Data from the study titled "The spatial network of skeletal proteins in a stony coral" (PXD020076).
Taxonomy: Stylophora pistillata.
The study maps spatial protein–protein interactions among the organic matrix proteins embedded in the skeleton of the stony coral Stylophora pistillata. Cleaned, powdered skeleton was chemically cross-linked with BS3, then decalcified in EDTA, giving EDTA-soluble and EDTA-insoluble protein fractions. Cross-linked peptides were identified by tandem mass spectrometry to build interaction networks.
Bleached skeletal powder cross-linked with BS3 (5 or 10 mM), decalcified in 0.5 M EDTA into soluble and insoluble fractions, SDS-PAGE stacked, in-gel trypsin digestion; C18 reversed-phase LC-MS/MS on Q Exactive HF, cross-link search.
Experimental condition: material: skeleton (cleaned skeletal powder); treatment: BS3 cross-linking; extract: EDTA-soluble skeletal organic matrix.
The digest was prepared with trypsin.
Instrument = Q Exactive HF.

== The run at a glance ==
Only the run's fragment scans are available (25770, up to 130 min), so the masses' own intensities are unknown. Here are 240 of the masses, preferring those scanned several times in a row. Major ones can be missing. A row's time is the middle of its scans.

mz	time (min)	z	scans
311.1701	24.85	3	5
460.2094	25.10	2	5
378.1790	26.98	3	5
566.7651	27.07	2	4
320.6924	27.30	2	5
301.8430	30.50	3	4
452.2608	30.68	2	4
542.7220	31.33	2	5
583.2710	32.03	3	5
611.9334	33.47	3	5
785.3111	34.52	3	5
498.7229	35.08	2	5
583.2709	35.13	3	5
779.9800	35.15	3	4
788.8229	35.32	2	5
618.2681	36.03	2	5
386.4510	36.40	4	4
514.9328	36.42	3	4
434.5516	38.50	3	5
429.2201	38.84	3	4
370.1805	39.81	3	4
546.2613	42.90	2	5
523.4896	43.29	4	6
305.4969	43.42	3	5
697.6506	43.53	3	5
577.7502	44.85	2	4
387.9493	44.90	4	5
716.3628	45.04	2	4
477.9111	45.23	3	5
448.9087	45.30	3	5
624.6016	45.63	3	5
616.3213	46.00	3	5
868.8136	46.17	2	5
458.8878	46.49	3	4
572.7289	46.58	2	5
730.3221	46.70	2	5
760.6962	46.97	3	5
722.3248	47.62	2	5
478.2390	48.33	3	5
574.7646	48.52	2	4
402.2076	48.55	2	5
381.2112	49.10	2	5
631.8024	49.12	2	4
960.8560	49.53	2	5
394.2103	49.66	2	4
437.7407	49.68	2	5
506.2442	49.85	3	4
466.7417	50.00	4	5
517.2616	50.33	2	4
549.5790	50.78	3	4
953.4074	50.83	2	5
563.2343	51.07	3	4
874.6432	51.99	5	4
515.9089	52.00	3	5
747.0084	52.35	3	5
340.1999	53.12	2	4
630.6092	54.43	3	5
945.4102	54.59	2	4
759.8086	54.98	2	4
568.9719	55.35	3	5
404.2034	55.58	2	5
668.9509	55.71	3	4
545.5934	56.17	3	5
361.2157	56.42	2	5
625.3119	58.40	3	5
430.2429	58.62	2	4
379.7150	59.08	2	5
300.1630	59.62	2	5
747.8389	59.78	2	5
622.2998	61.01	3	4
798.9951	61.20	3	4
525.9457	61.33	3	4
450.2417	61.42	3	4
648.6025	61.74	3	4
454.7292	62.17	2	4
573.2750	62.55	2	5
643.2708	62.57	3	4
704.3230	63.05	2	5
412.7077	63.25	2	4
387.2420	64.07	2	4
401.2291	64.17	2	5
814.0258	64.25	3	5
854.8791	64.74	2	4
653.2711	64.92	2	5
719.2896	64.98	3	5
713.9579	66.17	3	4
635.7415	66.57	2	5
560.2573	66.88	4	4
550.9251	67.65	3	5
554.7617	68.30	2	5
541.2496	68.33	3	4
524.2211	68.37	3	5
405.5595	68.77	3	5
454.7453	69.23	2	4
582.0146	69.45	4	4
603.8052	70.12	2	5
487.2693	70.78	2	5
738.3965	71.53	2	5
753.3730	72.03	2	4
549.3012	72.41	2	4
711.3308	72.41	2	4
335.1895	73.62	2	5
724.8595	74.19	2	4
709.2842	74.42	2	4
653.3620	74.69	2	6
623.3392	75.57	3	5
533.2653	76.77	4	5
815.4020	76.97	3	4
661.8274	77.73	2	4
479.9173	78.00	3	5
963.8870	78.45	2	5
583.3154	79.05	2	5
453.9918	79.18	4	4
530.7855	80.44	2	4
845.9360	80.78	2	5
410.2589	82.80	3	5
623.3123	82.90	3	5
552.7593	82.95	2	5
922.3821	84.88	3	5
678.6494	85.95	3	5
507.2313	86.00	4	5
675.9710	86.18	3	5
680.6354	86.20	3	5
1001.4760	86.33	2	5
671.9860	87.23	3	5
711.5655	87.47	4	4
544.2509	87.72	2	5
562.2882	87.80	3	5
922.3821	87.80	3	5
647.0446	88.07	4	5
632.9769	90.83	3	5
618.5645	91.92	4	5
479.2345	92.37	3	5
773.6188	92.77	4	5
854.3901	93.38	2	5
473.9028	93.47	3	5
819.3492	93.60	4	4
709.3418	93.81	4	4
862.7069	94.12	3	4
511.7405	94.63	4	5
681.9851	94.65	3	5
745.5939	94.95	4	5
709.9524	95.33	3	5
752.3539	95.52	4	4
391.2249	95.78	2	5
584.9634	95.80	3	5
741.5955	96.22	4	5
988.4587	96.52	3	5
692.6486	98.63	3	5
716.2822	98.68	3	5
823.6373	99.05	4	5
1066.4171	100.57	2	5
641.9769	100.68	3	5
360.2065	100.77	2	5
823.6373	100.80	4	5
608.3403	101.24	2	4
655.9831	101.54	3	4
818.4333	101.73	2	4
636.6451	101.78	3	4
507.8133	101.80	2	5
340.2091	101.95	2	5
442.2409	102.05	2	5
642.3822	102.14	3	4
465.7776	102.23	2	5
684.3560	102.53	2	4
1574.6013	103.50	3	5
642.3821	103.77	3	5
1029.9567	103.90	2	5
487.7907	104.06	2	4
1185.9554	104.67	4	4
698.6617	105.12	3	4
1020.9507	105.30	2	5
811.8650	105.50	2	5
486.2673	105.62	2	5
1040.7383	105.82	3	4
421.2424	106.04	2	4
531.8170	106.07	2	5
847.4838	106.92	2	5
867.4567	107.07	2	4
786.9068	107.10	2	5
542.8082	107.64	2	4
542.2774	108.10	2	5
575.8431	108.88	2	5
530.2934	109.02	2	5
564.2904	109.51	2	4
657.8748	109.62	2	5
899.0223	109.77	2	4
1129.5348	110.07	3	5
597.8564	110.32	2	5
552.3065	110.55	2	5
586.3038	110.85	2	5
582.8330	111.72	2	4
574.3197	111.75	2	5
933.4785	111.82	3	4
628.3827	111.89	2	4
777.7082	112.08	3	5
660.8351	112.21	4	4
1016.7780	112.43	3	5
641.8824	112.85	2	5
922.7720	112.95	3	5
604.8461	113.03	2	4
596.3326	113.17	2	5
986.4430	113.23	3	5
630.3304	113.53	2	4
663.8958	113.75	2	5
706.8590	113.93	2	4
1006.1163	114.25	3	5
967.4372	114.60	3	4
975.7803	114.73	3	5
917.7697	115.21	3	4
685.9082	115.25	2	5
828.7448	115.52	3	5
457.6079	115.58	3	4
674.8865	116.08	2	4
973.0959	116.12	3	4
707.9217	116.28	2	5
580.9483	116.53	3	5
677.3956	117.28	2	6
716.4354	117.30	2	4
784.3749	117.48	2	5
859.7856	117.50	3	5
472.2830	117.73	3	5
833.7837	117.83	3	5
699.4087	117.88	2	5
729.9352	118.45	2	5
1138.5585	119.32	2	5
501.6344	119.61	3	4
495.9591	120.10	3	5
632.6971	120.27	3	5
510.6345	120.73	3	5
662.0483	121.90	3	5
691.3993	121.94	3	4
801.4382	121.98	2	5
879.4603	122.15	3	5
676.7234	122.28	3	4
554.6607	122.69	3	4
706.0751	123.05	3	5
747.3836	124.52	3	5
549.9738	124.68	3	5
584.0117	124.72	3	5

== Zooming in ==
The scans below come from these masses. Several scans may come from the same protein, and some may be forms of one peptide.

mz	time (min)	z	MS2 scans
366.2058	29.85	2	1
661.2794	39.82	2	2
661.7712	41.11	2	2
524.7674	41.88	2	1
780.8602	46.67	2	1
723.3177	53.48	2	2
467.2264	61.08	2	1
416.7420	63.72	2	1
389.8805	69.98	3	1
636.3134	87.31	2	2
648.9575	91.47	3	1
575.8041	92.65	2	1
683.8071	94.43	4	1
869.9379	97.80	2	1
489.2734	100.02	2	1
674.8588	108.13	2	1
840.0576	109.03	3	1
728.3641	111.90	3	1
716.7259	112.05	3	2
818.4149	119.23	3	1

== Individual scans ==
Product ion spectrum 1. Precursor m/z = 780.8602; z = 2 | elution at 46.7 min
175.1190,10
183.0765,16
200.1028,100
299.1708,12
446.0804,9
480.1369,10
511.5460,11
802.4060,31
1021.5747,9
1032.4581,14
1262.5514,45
Peak labels: b2 = 200.10, y11 = 1262.55, y7 = 802.41, b2-NH3 = 183.08, y9 = 1032.46, b3 = 299.17, y1 = 175.12
Peptide call: AQVTEDDGQVVEN(deam)R (prob. 70%) / AQVTEDDGQ(deam)VVENR (prob. 15%)
The doubt is over which residue is modified.
Source protein: Protocadherin Fat 4 (FAT4, A0A2B4T2G2)

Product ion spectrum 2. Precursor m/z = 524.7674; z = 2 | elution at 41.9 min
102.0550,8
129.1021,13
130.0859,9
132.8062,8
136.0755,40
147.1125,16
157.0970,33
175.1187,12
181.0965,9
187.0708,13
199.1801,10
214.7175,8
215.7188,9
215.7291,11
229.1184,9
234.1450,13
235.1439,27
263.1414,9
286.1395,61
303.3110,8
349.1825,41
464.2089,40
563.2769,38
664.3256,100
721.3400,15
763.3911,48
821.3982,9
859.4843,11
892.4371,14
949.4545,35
Peak labels: y6 = 664.33, b3 = 286.14, y7 = 763.39, y3 = 349.18, y4 = 464.21, y5 = 563.28, y9 = 949.45, b2 = 157.10, y8 = 892.44, internal GE = 187.07, a2 = 129.10, y1 = 175.12, internal EV = 229.12, immonium E = 102.06
Peptide call: VGEVTVDSSR (prob. 99%)
Source protein: Protocadherin Fat 4 (Fat4, A0A2B4S1B7)

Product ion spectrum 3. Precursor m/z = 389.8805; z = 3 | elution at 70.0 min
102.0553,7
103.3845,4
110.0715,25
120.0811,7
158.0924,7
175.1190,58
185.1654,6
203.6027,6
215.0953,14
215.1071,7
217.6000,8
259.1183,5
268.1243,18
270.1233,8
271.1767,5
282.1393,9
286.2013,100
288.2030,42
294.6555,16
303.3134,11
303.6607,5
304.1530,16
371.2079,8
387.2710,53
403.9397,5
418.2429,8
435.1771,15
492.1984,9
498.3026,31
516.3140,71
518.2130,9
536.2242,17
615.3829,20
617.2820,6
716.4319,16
Peak labels: y4 = 516.31, y1 = 175.12, y3 = 387.27, y2 = 288.20, y4-H2O = 498.30, immonium H = 110.07, y5 = 615.38, b4-H2O++ = 268.12, b4-NH3 = 536.22, y6 = 716.43, b3-NH3 = 435.18, y7-H2O++ = 418.24, b3-H2O++ = 217.60, immonium E = 102.06, y1-NH3 = 158.09, y2-NH3 = 271.18
Peptide call: QWHTVEVIR (prob. 99%)
Source protein: Protocadherin Fat 4 (FAT4, A0A2B4T2G2)

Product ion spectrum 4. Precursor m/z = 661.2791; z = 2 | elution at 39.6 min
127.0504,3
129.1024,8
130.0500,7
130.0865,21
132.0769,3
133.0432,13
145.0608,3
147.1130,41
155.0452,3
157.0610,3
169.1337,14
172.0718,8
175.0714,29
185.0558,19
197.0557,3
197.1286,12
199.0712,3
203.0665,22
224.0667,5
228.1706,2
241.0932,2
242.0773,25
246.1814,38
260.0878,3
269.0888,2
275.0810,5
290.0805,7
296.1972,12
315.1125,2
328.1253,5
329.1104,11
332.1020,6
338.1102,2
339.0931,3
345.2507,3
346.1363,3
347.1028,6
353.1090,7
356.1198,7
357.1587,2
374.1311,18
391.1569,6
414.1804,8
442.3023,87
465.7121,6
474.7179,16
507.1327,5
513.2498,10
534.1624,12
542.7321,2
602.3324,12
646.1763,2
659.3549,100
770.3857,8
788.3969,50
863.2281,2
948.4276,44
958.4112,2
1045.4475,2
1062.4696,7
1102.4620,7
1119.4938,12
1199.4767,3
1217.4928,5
Peak labels: y6 = 659.35, y4 = 442.30, y7 = 788.40, y8 = 948.43, y1 = 147.11, y2 = 246.18, a2 = 175.07, b3-H2O = 242.08, b2 = 203.07, y1-NH3 = 130.09, b2-H2O = 185.06, b4 = 374.13, y8++ = 474.72, internal PV-CO = 169.13, immonium C(cam) = 133.04, b5 = 534.16, internal PV = 197.13, internal PVV = 296.20, y10 = 1119.49, y5 = 602.33, internal GN = 172.07, y7-H2O = 770.39, internal GC(cam)PV = 414.18, y1-H2O = 129.10, y9 = 1062.47, b4-H2O = 356.12, y10-NH3 = 1102.46, internal C(cam)E = 290.08, internal C(cam)EG = 347.10, internal GNC(cam) = 332.10, y8-H2O++ = 465.71, internal NC(cam) = 275.08, internal C(cam)EGC(cam) = 507.13, y3 = 345.25, b3 = 260.09, a4 = 346.14, internal SG-H2O = 127.05, internal SG = 145.06, b6-NH3 = 646.18, b8-NH3 = 863.23, internal C(cam)PV = 357.16, y9-NH3 = 1045.45, internal GC(cam)P = 315.11, y2-H2O = 228.17
Peptide call: DSGNC(cam)EGC(cam)PVVK (prob. 99%)
Source protein: Uncharacterized protein (AWC38_SpisGene13927, A0A2B4RVF2)

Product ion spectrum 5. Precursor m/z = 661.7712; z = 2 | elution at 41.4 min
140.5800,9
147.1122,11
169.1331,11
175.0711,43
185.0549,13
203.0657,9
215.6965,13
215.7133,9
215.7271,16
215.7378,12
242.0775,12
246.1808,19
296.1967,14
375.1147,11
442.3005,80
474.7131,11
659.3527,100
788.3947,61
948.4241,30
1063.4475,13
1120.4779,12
Relative to scan 4, this peptide measures about 0.98 Da heavier. Shared peaks include scan 4's b2, y1, y2, y4, y6, y7, y8 and y8++. Moved by the same mass: that scan's b4 to 375.11, y9 to 1063.45, y10 to 1120.48.
Peak labels: y6 = 659.35, y4 = 442.30, y7 = 788.39, a2 = 175.07, y8 = 948.42, y2 = 246.18, internal PVV = 296.20, y9 = 1063.45, b2-H2O = 185.05, b3-H2O = 242.08, y10 = 1120.48, y8++ = 474.71, y1 = 147.11, b4 = 375.11, b2 = 203.07
Peptide call: DSGN(deam)C(cam)EGC(cam)PVVK (prob. 99%)
Source protein: Uncharacterized protein (AWC38_SpisGene13927, A0A2B4RVF2)

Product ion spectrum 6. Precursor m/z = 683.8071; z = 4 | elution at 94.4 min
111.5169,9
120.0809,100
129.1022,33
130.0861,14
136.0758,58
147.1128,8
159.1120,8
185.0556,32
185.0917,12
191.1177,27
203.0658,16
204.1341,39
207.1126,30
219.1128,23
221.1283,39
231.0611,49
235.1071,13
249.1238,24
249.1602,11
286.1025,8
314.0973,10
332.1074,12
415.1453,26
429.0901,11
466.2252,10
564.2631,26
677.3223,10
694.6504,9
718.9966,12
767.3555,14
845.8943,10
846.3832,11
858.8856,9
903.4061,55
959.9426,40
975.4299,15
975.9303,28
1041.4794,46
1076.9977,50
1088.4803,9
Peak labels: immonium F = 120.08, immonium Y = 136.08, y15++ = 903.41, y18++ = 1077.00, b2 = 231.06, y17++ = 1041.48, y16++ = 959.94, y2 = 204.13, internal TF-CO = 221.13, y1-H2O = 129.10, internal AY-CO = 207.11, internal FA-CO = 191.12, y14+++ = 564.26, b4-H2O = 415.15, internal TF = 249.12, internal FA = 219.11, a2 = 203.07, y1-NH3 = 130.09, y19+++ = 767.36, internal AY = 235.11, b3 = 332.11, b3-H2O = 314.10, y14++ = 845.89, y4 = 466.23, y17+++ = 694.65, y1 = 147.11
Peptide call: DN(deam)TTFAYIDVEDDRNRNEPFDGK (prob. 90%)
Source protein: Protocadherin Fat 4 (FAT4, A0A2B4T2G2)

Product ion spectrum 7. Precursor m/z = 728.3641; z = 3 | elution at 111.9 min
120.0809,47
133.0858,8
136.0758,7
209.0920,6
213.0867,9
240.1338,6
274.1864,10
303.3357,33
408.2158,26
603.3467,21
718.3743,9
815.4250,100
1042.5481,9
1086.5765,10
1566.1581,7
Peak labels: y7 = 815.43, immonium F = 120.08, y7++ = 408.22, y5 = 603.35, y2 = 274.19, y10 = 1042.55, y6 = 718.37, internal PN(deam) = 213.09
Peptide call: LLNM(ox)GGGSFFTGGLPN(deam)VTEVR (prob. 90%)
Source protein: Protocadherin Fat 4 (FAT4, A0A2B4T2G2)

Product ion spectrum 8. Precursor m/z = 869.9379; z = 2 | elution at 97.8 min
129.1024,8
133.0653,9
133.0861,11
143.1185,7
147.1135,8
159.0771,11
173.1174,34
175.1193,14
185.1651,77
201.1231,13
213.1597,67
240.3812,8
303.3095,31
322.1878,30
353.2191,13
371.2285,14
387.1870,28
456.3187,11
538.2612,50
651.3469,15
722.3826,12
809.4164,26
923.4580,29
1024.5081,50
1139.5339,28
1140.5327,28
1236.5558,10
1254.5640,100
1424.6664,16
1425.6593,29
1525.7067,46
Peak labels: y11 = 1254.56, a2 = 185.17, b2 = 213.16, y4 = 538.26, y9 = 1024.51, y14 = 1525.71, y2 = 322.19, y13 13C = 1425.66, y8 = 923.46, internal TGIN(deam) = 387.19, y10 13C = 1140.53, y10 = 1139.53, y7 = 809.42, y13 = 1424.67, y5 = 651.35, y1 = 175.12, b4 = 371.23, b4-H2O = 353.22, internal VT = 201.12, y6 = 722.38, internal TG = 159.08, y11-H2O = 1236.56
Peptide call: LVTGIN(deam)DTNSAISEFR picked at isotope +1 (prob. 90%)
Source protein: Uncharacterized protein (AWC38_SpisGene3395, A0A2B4STM0)

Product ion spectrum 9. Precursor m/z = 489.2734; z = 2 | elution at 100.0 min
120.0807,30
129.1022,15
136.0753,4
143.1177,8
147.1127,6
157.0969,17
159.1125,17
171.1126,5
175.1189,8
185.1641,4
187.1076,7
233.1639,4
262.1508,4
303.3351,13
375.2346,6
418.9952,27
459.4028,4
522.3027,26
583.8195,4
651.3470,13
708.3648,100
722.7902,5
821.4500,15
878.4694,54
Peak labels: y6 = 708.36, y8 = 878.47, immonium F = 120.08, y4 = 522.30, b2 = 157.10, a2 = 129.10, y7 = 821.45, y5 = 651.35, internal GL-CO = 143.12, y1 = 175.12, y3 = 375.23, internal GL = 171.11, y2 = 262.15
Peptide call: VGLGEFLSR (prob. 99%)
Source protein: a variant or close relative of Uncharacterized protein (AWC38_SpisGene3395, A0A2B4STM0)

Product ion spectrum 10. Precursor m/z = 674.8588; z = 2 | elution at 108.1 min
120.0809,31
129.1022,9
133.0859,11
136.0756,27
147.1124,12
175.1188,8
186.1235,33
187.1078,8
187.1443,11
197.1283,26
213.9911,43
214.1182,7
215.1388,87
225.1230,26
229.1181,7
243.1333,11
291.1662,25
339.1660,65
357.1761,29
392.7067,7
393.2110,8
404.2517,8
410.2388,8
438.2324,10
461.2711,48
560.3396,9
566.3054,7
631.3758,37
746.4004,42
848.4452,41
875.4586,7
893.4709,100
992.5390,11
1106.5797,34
Peak labels: y9 = 893.47, a2 = 215.14, b3-H2O = 339.17, y5 = 461.27, y8 = 746.40, y7 = 631.38, y11 = 1106.58, internal NV-CO = 186.12, immonium F = 120.08, b3 = 357.18, b2-H2O = 225.12, y3 = 291.17, y1 = 147.11, y10 = 992.54, b2 = 243.13, b4-H2O = 438.23, y6 = 560.34, y1-H2O = 129.10, y4 = 404.25, y9-H2O = 875.46, internal NV = 214.12
Peptide call: EINVFDAVGLGSK (prob. 99%)
Source protein: Protein kinase C-binding protein NELL2 (nell2, A0A2B4S1E1)

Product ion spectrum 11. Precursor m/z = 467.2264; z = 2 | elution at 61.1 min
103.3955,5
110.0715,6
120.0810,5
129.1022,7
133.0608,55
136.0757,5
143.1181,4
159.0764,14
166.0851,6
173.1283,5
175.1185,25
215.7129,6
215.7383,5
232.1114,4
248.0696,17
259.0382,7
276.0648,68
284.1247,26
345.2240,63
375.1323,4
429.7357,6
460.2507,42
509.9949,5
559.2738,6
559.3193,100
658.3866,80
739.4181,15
Peak labels: y5 = 559.32, y6 = 658.39, b2 = 276.06, y3 = 345.22, y4 = 460.25, y1 = 175.12, a2 = 248.07, b3 = 375.13
Peptide call: DC(cam)VVDGLR (prob. 99%)
Source protein: Protein kinase C-binding protein NELL2 (nell2, A0A2B4S1E1)

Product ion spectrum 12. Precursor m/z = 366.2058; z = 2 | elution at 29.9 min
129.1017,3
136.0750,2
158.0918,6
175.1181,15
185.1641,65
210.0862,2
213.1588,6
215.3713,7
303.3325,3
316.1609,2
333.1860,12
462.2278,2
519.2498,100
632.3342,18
Peak labels: y5 = 519.25, a2 = 185.16, y6 = 632.33, y1 = 175.12, y3 = 333.19, b2 = 213.16, y1-NH3 = 158.09, y3-NH3 = 316.16, y4 = 462.23
Peptide call: VIGESAR (prob. 99%)
Source protein: SEFIR domain-containing protein (AWC38_SpisGene5244, A0A2B4SJE5)

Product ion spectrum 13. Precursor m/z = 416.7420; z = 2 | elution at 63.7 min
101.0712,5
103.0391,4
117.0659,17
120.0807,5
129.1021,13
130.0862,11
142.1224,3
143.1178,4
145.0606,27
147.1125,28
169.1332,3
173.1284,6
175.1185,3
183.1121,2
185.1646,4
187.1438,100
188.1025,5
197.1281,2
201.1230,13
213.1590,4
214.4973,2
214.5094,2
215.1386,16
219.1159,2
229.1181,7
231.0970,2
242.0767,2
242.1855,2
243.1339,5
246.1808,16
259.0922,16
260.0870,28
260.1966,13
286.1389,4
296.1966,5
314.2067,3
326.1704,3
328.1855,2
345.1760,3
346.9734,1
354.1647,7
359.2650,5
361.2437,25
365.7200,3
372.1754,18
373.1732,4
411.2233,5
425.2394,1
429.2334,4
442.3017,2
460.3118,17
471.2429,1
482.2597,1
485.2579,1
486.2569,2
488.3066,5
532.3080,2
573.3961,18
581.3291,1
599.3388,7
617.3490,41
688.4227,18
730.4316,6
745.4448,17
Peak labels: y1 = 147.11, b3 = 260.09, b2 = 145.06, y3 = 361.24, y6 = 688.42, y5 = 573.40, y4 = 460.31, a2 = 117.07, y7 = 745.44, y2 = 260.20, y1-H2O = 129.10, y1-NH3 = 130.09, internal LVT-H2O = 296.20, b4 = 373.17, internal DLVT = 429.23, internal GDL = 286.14, a4 = 345.18, internal LVT = 314.21, y4-H2O = 442.30, internal DLV = 328.19, b3-H2O = 242.08, y2-H2O = 242.19
Peptide call: SGDLVTLK (prob. 99%)
Source protein: a variant or close relative of Protein kinase C-binding protein NELL2 (nell2, A0A2B4S1E1)

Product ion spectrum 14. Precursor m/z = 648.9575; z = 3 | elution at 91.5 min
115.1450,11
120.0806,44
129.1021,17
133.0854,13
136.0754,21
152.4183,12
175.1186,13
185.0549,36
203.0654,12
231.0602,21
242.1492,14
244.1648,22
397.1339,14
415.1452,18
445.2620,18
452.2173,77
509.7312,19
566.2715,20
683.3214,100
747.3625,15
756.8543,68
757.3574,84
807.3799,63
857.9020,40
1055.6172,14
Relative to scan 6, the neutral mass is about 787.35 Da lighter. The peaks in common include scan 6's b2. Moved by the same mass, divided by the ion's charge: scan 6's y14++ to 452.22 (y7++ here), y15++ to 509.73 (y8++ here), y16++ to 566.27 (y9++ here), y18++ to 683.32 (y11++ here).
Peak labels: y11++ = 683.32, y12++ 13C = 757.36, y7++ = 452.22, y12++ = 756.85, y13++ = 807.38, immonium F = 120.08, y14++ = 857.90, immonium Y = 136.08, b2 = 231.06, y9++ = 566.27, y8++ = 509.73, y3 = 445.26, b4-H2O = 415.15, y1 = 175.12, a2 = 203.07
Peptide call: DN(deam)TTFAYIDVEDDRNR (prob. 90%)
Source protein: Protocadherin Fat 4 (FAT4, A0A2B4T2G2)

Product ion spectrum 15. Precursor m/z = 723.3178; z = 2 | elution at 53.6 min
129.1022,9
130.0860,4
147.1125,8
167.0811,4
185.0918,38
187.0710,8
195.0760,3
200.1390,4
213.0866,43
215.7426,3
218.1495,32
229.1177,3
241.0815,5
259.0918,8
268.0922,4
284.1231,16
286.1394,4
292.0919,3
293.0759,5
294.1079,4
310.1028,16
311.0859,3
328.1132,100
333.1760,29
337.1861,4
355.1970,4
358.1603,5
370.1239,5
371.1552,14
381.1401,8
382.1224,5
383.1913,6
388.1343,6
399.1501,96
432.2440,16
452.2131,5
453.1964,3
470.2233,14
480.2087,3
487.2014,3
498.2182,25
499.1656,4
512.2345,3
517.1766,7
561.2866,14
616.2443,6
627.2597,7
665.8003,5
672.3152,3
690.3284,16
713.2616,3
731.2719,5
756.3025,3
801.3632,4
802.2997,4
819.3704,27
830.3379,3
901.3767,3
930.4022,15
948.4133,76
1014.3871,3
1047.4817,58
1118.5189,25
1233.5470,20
Peak labels: none made
Peptide call: unidentified

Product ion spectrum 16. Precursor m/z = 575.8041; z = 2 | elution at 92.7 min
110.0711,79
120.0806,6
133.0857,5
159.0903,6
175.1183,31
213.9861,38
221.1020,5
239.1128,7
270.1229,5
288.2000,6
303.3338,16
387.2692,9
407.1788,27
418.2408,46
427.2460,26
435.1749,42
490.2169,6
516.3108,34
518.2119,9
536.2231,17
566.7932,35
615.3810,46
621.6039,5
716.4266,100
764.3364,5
Relative to scan 3, this peptide measures about 17.03 Da lighter. The peaks in common include scan 3's y1, y2, y3, y4, y5 and y6.
Peak labels: y6 = 716.43, immonium H = 110.07, y5 = 615.38, y7-H2O++ = 418.24, b3 = 435.17, parent-H2O++ = 566.79, y4 = 516.31, y1 = 175.12, a3 = 407.18, y7++ = 427.25, b4 = 536.22, b4-H2O = 518.21, y3 = 387.27, internal HT = 239.11, immonium W = 159.09, y2 = 288.20, b6 = 764.34, a2 = 270.12, internal HT-H2O = 221.10
Peptide call: (pyro)-QWHTVEVIR (prob. 99%)
Source protein: Protocadherin Fat 4 (FAT4, A0A2B4T2G2)

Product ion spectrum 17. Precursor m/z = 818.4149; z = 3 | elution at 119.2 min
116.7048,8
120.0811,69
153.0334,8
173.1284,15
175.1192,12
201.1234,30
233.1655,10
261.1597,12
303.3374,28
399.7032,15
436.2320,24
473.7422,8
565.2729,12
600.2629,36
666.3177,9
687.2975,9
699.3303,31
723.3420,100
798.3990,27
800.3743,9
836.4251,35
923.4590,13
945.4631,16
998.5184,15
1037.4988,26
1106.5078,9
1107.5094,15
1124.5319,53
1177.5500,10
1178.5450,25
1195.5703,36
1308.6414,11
Peak labels: y6 = 723.34, immonium F = 120.08, y10 = 1124.53, internal PN(deam)SSNV = 600.26, y11 = 1195.57, y7 = 836.43, b2 = 201.12, y9 = 1037.50, y11-NH3 = 1178.55, y3 = 436.23, b10 = 998.52, y10-NH3 = 1107.51, a2 = 173.13, y8 = 923.46, y4 = 565.27, internal FL = 261.16, y1 = 175.12, internal FL-CO = 233.17, y11-H2O = 1177.55, y5 = 666.32, b8 = 800.37
Peptide call: ISPN(deam)SSNVVVFLASNSLGTEFNR (prob. 45%) / ISPNSSN(deam)VVVFLASNSLGTEFNR (prob. 45%)
Source protein: Protocadherin Fat 4 (FAT4, A0A2B4T2G2)

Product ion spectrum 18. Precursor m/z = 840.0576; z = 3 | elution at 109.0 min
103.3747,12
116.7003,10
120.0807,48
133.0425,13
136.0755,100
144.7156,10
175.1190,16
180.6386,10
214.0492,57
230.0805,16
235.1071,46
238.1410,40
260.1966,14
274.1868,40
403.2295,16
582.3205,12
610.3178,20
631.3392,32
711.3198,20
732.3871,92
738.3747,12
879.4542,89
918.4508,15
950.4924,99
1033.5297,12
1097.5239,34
Peak labels: immonium Y = 136.08, y8 = 950.49, y6 = 732.39, y7 = 879.45, immonium F = 120.08, internal AY = 235.11, y2 = 274.19, y9 = 1097.52, y5 = 631.34, b7 = 610.32, y3 = 403.23, y1 = 175.12, b9 = 738.37, a7 = 582.32, y9-CH4SO = 1033.53
Peptide call: LN(deam)GGGPLGAYNENYM(ox)AFTLDEVR (prob. 90%)
Source protein: Uncharacterized protein (AWC38_SpisGene13927, A0A2B4RVF2)

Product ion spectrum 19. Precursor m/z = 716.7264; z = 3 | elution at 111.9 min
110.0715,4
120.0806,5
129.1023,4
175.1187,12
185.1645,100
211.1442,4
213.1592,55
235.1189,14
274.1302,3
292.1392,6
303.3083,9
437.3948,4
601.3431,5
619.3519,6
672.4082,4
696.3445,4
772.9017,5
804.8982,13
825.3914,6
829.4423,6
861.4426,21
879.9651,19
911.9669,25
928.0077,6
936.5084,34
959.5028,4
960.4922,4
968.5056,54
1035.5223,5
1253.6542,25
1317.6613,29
Peak labels: a2 = 185.16, b2 = 213.16, y17++ = 968.51, y11 = 1317.66, y16++ = 911.97, y15++ = 861.44, internal PH = 235.12, y14++ = 804.90, y1 = 175.12, y4++ = 292.14, y6 = 825.39, y8 = 1035.52, y17-H2O++ = 959.50, y5 = 696.34, immonium H = 110.07, internal PL = 211.14
Peptide call: LVLTLGPHPNAPLELYMNR (prob. 99%)
Source protein: Protocadherin Fat 4 (FAT4, A0A2B4T2G2)

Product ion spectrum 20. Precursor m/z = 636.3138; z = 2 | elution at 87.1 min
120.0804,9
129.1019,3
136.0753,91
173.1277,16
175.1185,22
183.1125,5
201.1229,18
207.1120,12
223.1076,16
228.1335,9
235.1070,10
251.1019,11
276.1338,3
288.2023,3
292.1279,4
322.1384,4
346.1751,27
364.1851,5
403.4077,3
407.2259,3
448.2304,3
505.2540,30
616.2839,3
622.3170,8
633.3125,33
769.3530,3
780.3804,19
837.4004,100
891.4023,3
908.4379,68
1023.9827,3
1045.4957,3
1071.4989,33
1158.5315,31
Peak labels: y7 = 837.40, immonium Y = 136.08, y8 = 908.44, y9 = 1071.50, y5 = 633.31, y10 = 1158.53, y4 = 505.25, b3-H2O = 346.18, y1 = 175.12, y6 = 780.38, b2 = 201.12, a2 = 173.13, internal SY-CO = 223.11, internal YA-CO = 207.11, internal SY = 251.10, internal YA = 235.11, immonium F = 120.08, b3 = 364.19, b2-H2O = 183.11, internal YAG = 292.13, internal SYA = 322.14, y5-NH3 = 616.28, y2 = 288.20, y3 = 448.23, internal FQ = 276.13
Peptide call: ISYAGFQGC(cam)IR (prob. 99%)
Source protein: Protocadherin Fat 4 (FAT4, A0A2B4T2G2)

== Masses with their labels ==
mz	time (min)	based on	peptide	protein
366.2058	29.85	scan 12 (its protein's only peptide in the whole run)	VIGESAR	SEFIR domain-containing protein (A0A2B4SJE5) (rests on one peptide)
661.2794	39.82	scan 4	DSGNC(cam)EGC(cam)PVVK	Uncharacterized protein (A0A2B4RVF2)
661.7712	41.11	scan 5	DSGN(deam)C(cam)EGC(cam)PVVK	Uncharacterized protein (A0A2B4RVF2)
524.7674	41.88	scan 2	VGEVTVDSSR	Fat4
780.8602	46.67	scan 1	AQVTEDDGQVVEN(deam)R (site uncertain)	FAT4
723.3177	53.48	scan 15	unknown	-
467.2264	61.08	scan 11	DC(cam)VVDGLR	nell2
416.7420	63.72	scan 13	SGDLVTLK	a variant or close relative of nell2
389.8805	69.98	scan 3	QWHTVEVIR	FAT4
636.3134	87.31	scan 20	ISYAGFQGC(cam)IR	FAT4
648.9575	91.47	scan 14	DN(deam)TTFAYIDVEDDRNR	FAT4
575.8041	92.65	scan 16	(pyro)-QWHTVEVIR	FAT4
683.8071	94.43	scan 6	DN(deam)TTFAYIDVEDDRNRNEPFDGK	FAT4
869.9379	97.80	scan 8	LVTGIN(deam)DTNSAISEFR picked at isotope +1	Uncharacterized protein (A0A2B4STM0)
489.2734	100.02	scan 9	VGLGEFLSR	a variant or close relative of Uncharacterized protein (A0A2B4STM0)
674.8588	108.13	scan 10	EINVFDAVGLGSK	nell2
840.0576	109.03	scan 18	LN(deam)GGGPLGAYNENYM(ox)AFTLDEVR	Uncharacterized protein (A0A2B4RVF2)
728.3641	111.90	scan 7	LLNM(ox)GGGSFFTGGLPN(deam)VTEVR	FAT4
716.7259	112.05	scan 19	LVLTLGPHPNAPLELYMNR	FAT4
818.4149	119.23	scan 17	ISPN(deam)SSNVVVFLASNSLGTEFNR (uncertain)	FAT4

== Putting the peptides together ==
- Scans 1, 3, 6, 7, 14, 16, 17, 19 and 20: 8 peptides of Protocadherin Fat 4 (FAT4, A0A2B4T2G2). These scans cover residues 3260-3282, 3648-3666, 3674-3682, 3697-3710, 3746-3756, 3866-3888 and 3953-3973 of its 4500 residues.
- Scans 4, 5 and 18: 2 peptides of Uncharacterized protein (AWC38_SpisGene13927, A0A2B4RVF2). These scans cover residues 44-66 and 103-114 of its 184 residues.
- Scans 8 and 9: 2 peptides of Uncharacterized protein (AWC38_SpisGene3395, A0A2B4STM0) or of its close relatives.
- Scans 10, 11 and 13: 3 peptides of Protein kinase C-binding protein NELL2 (nell2, A0A2B4S1E1) or of its close relatives.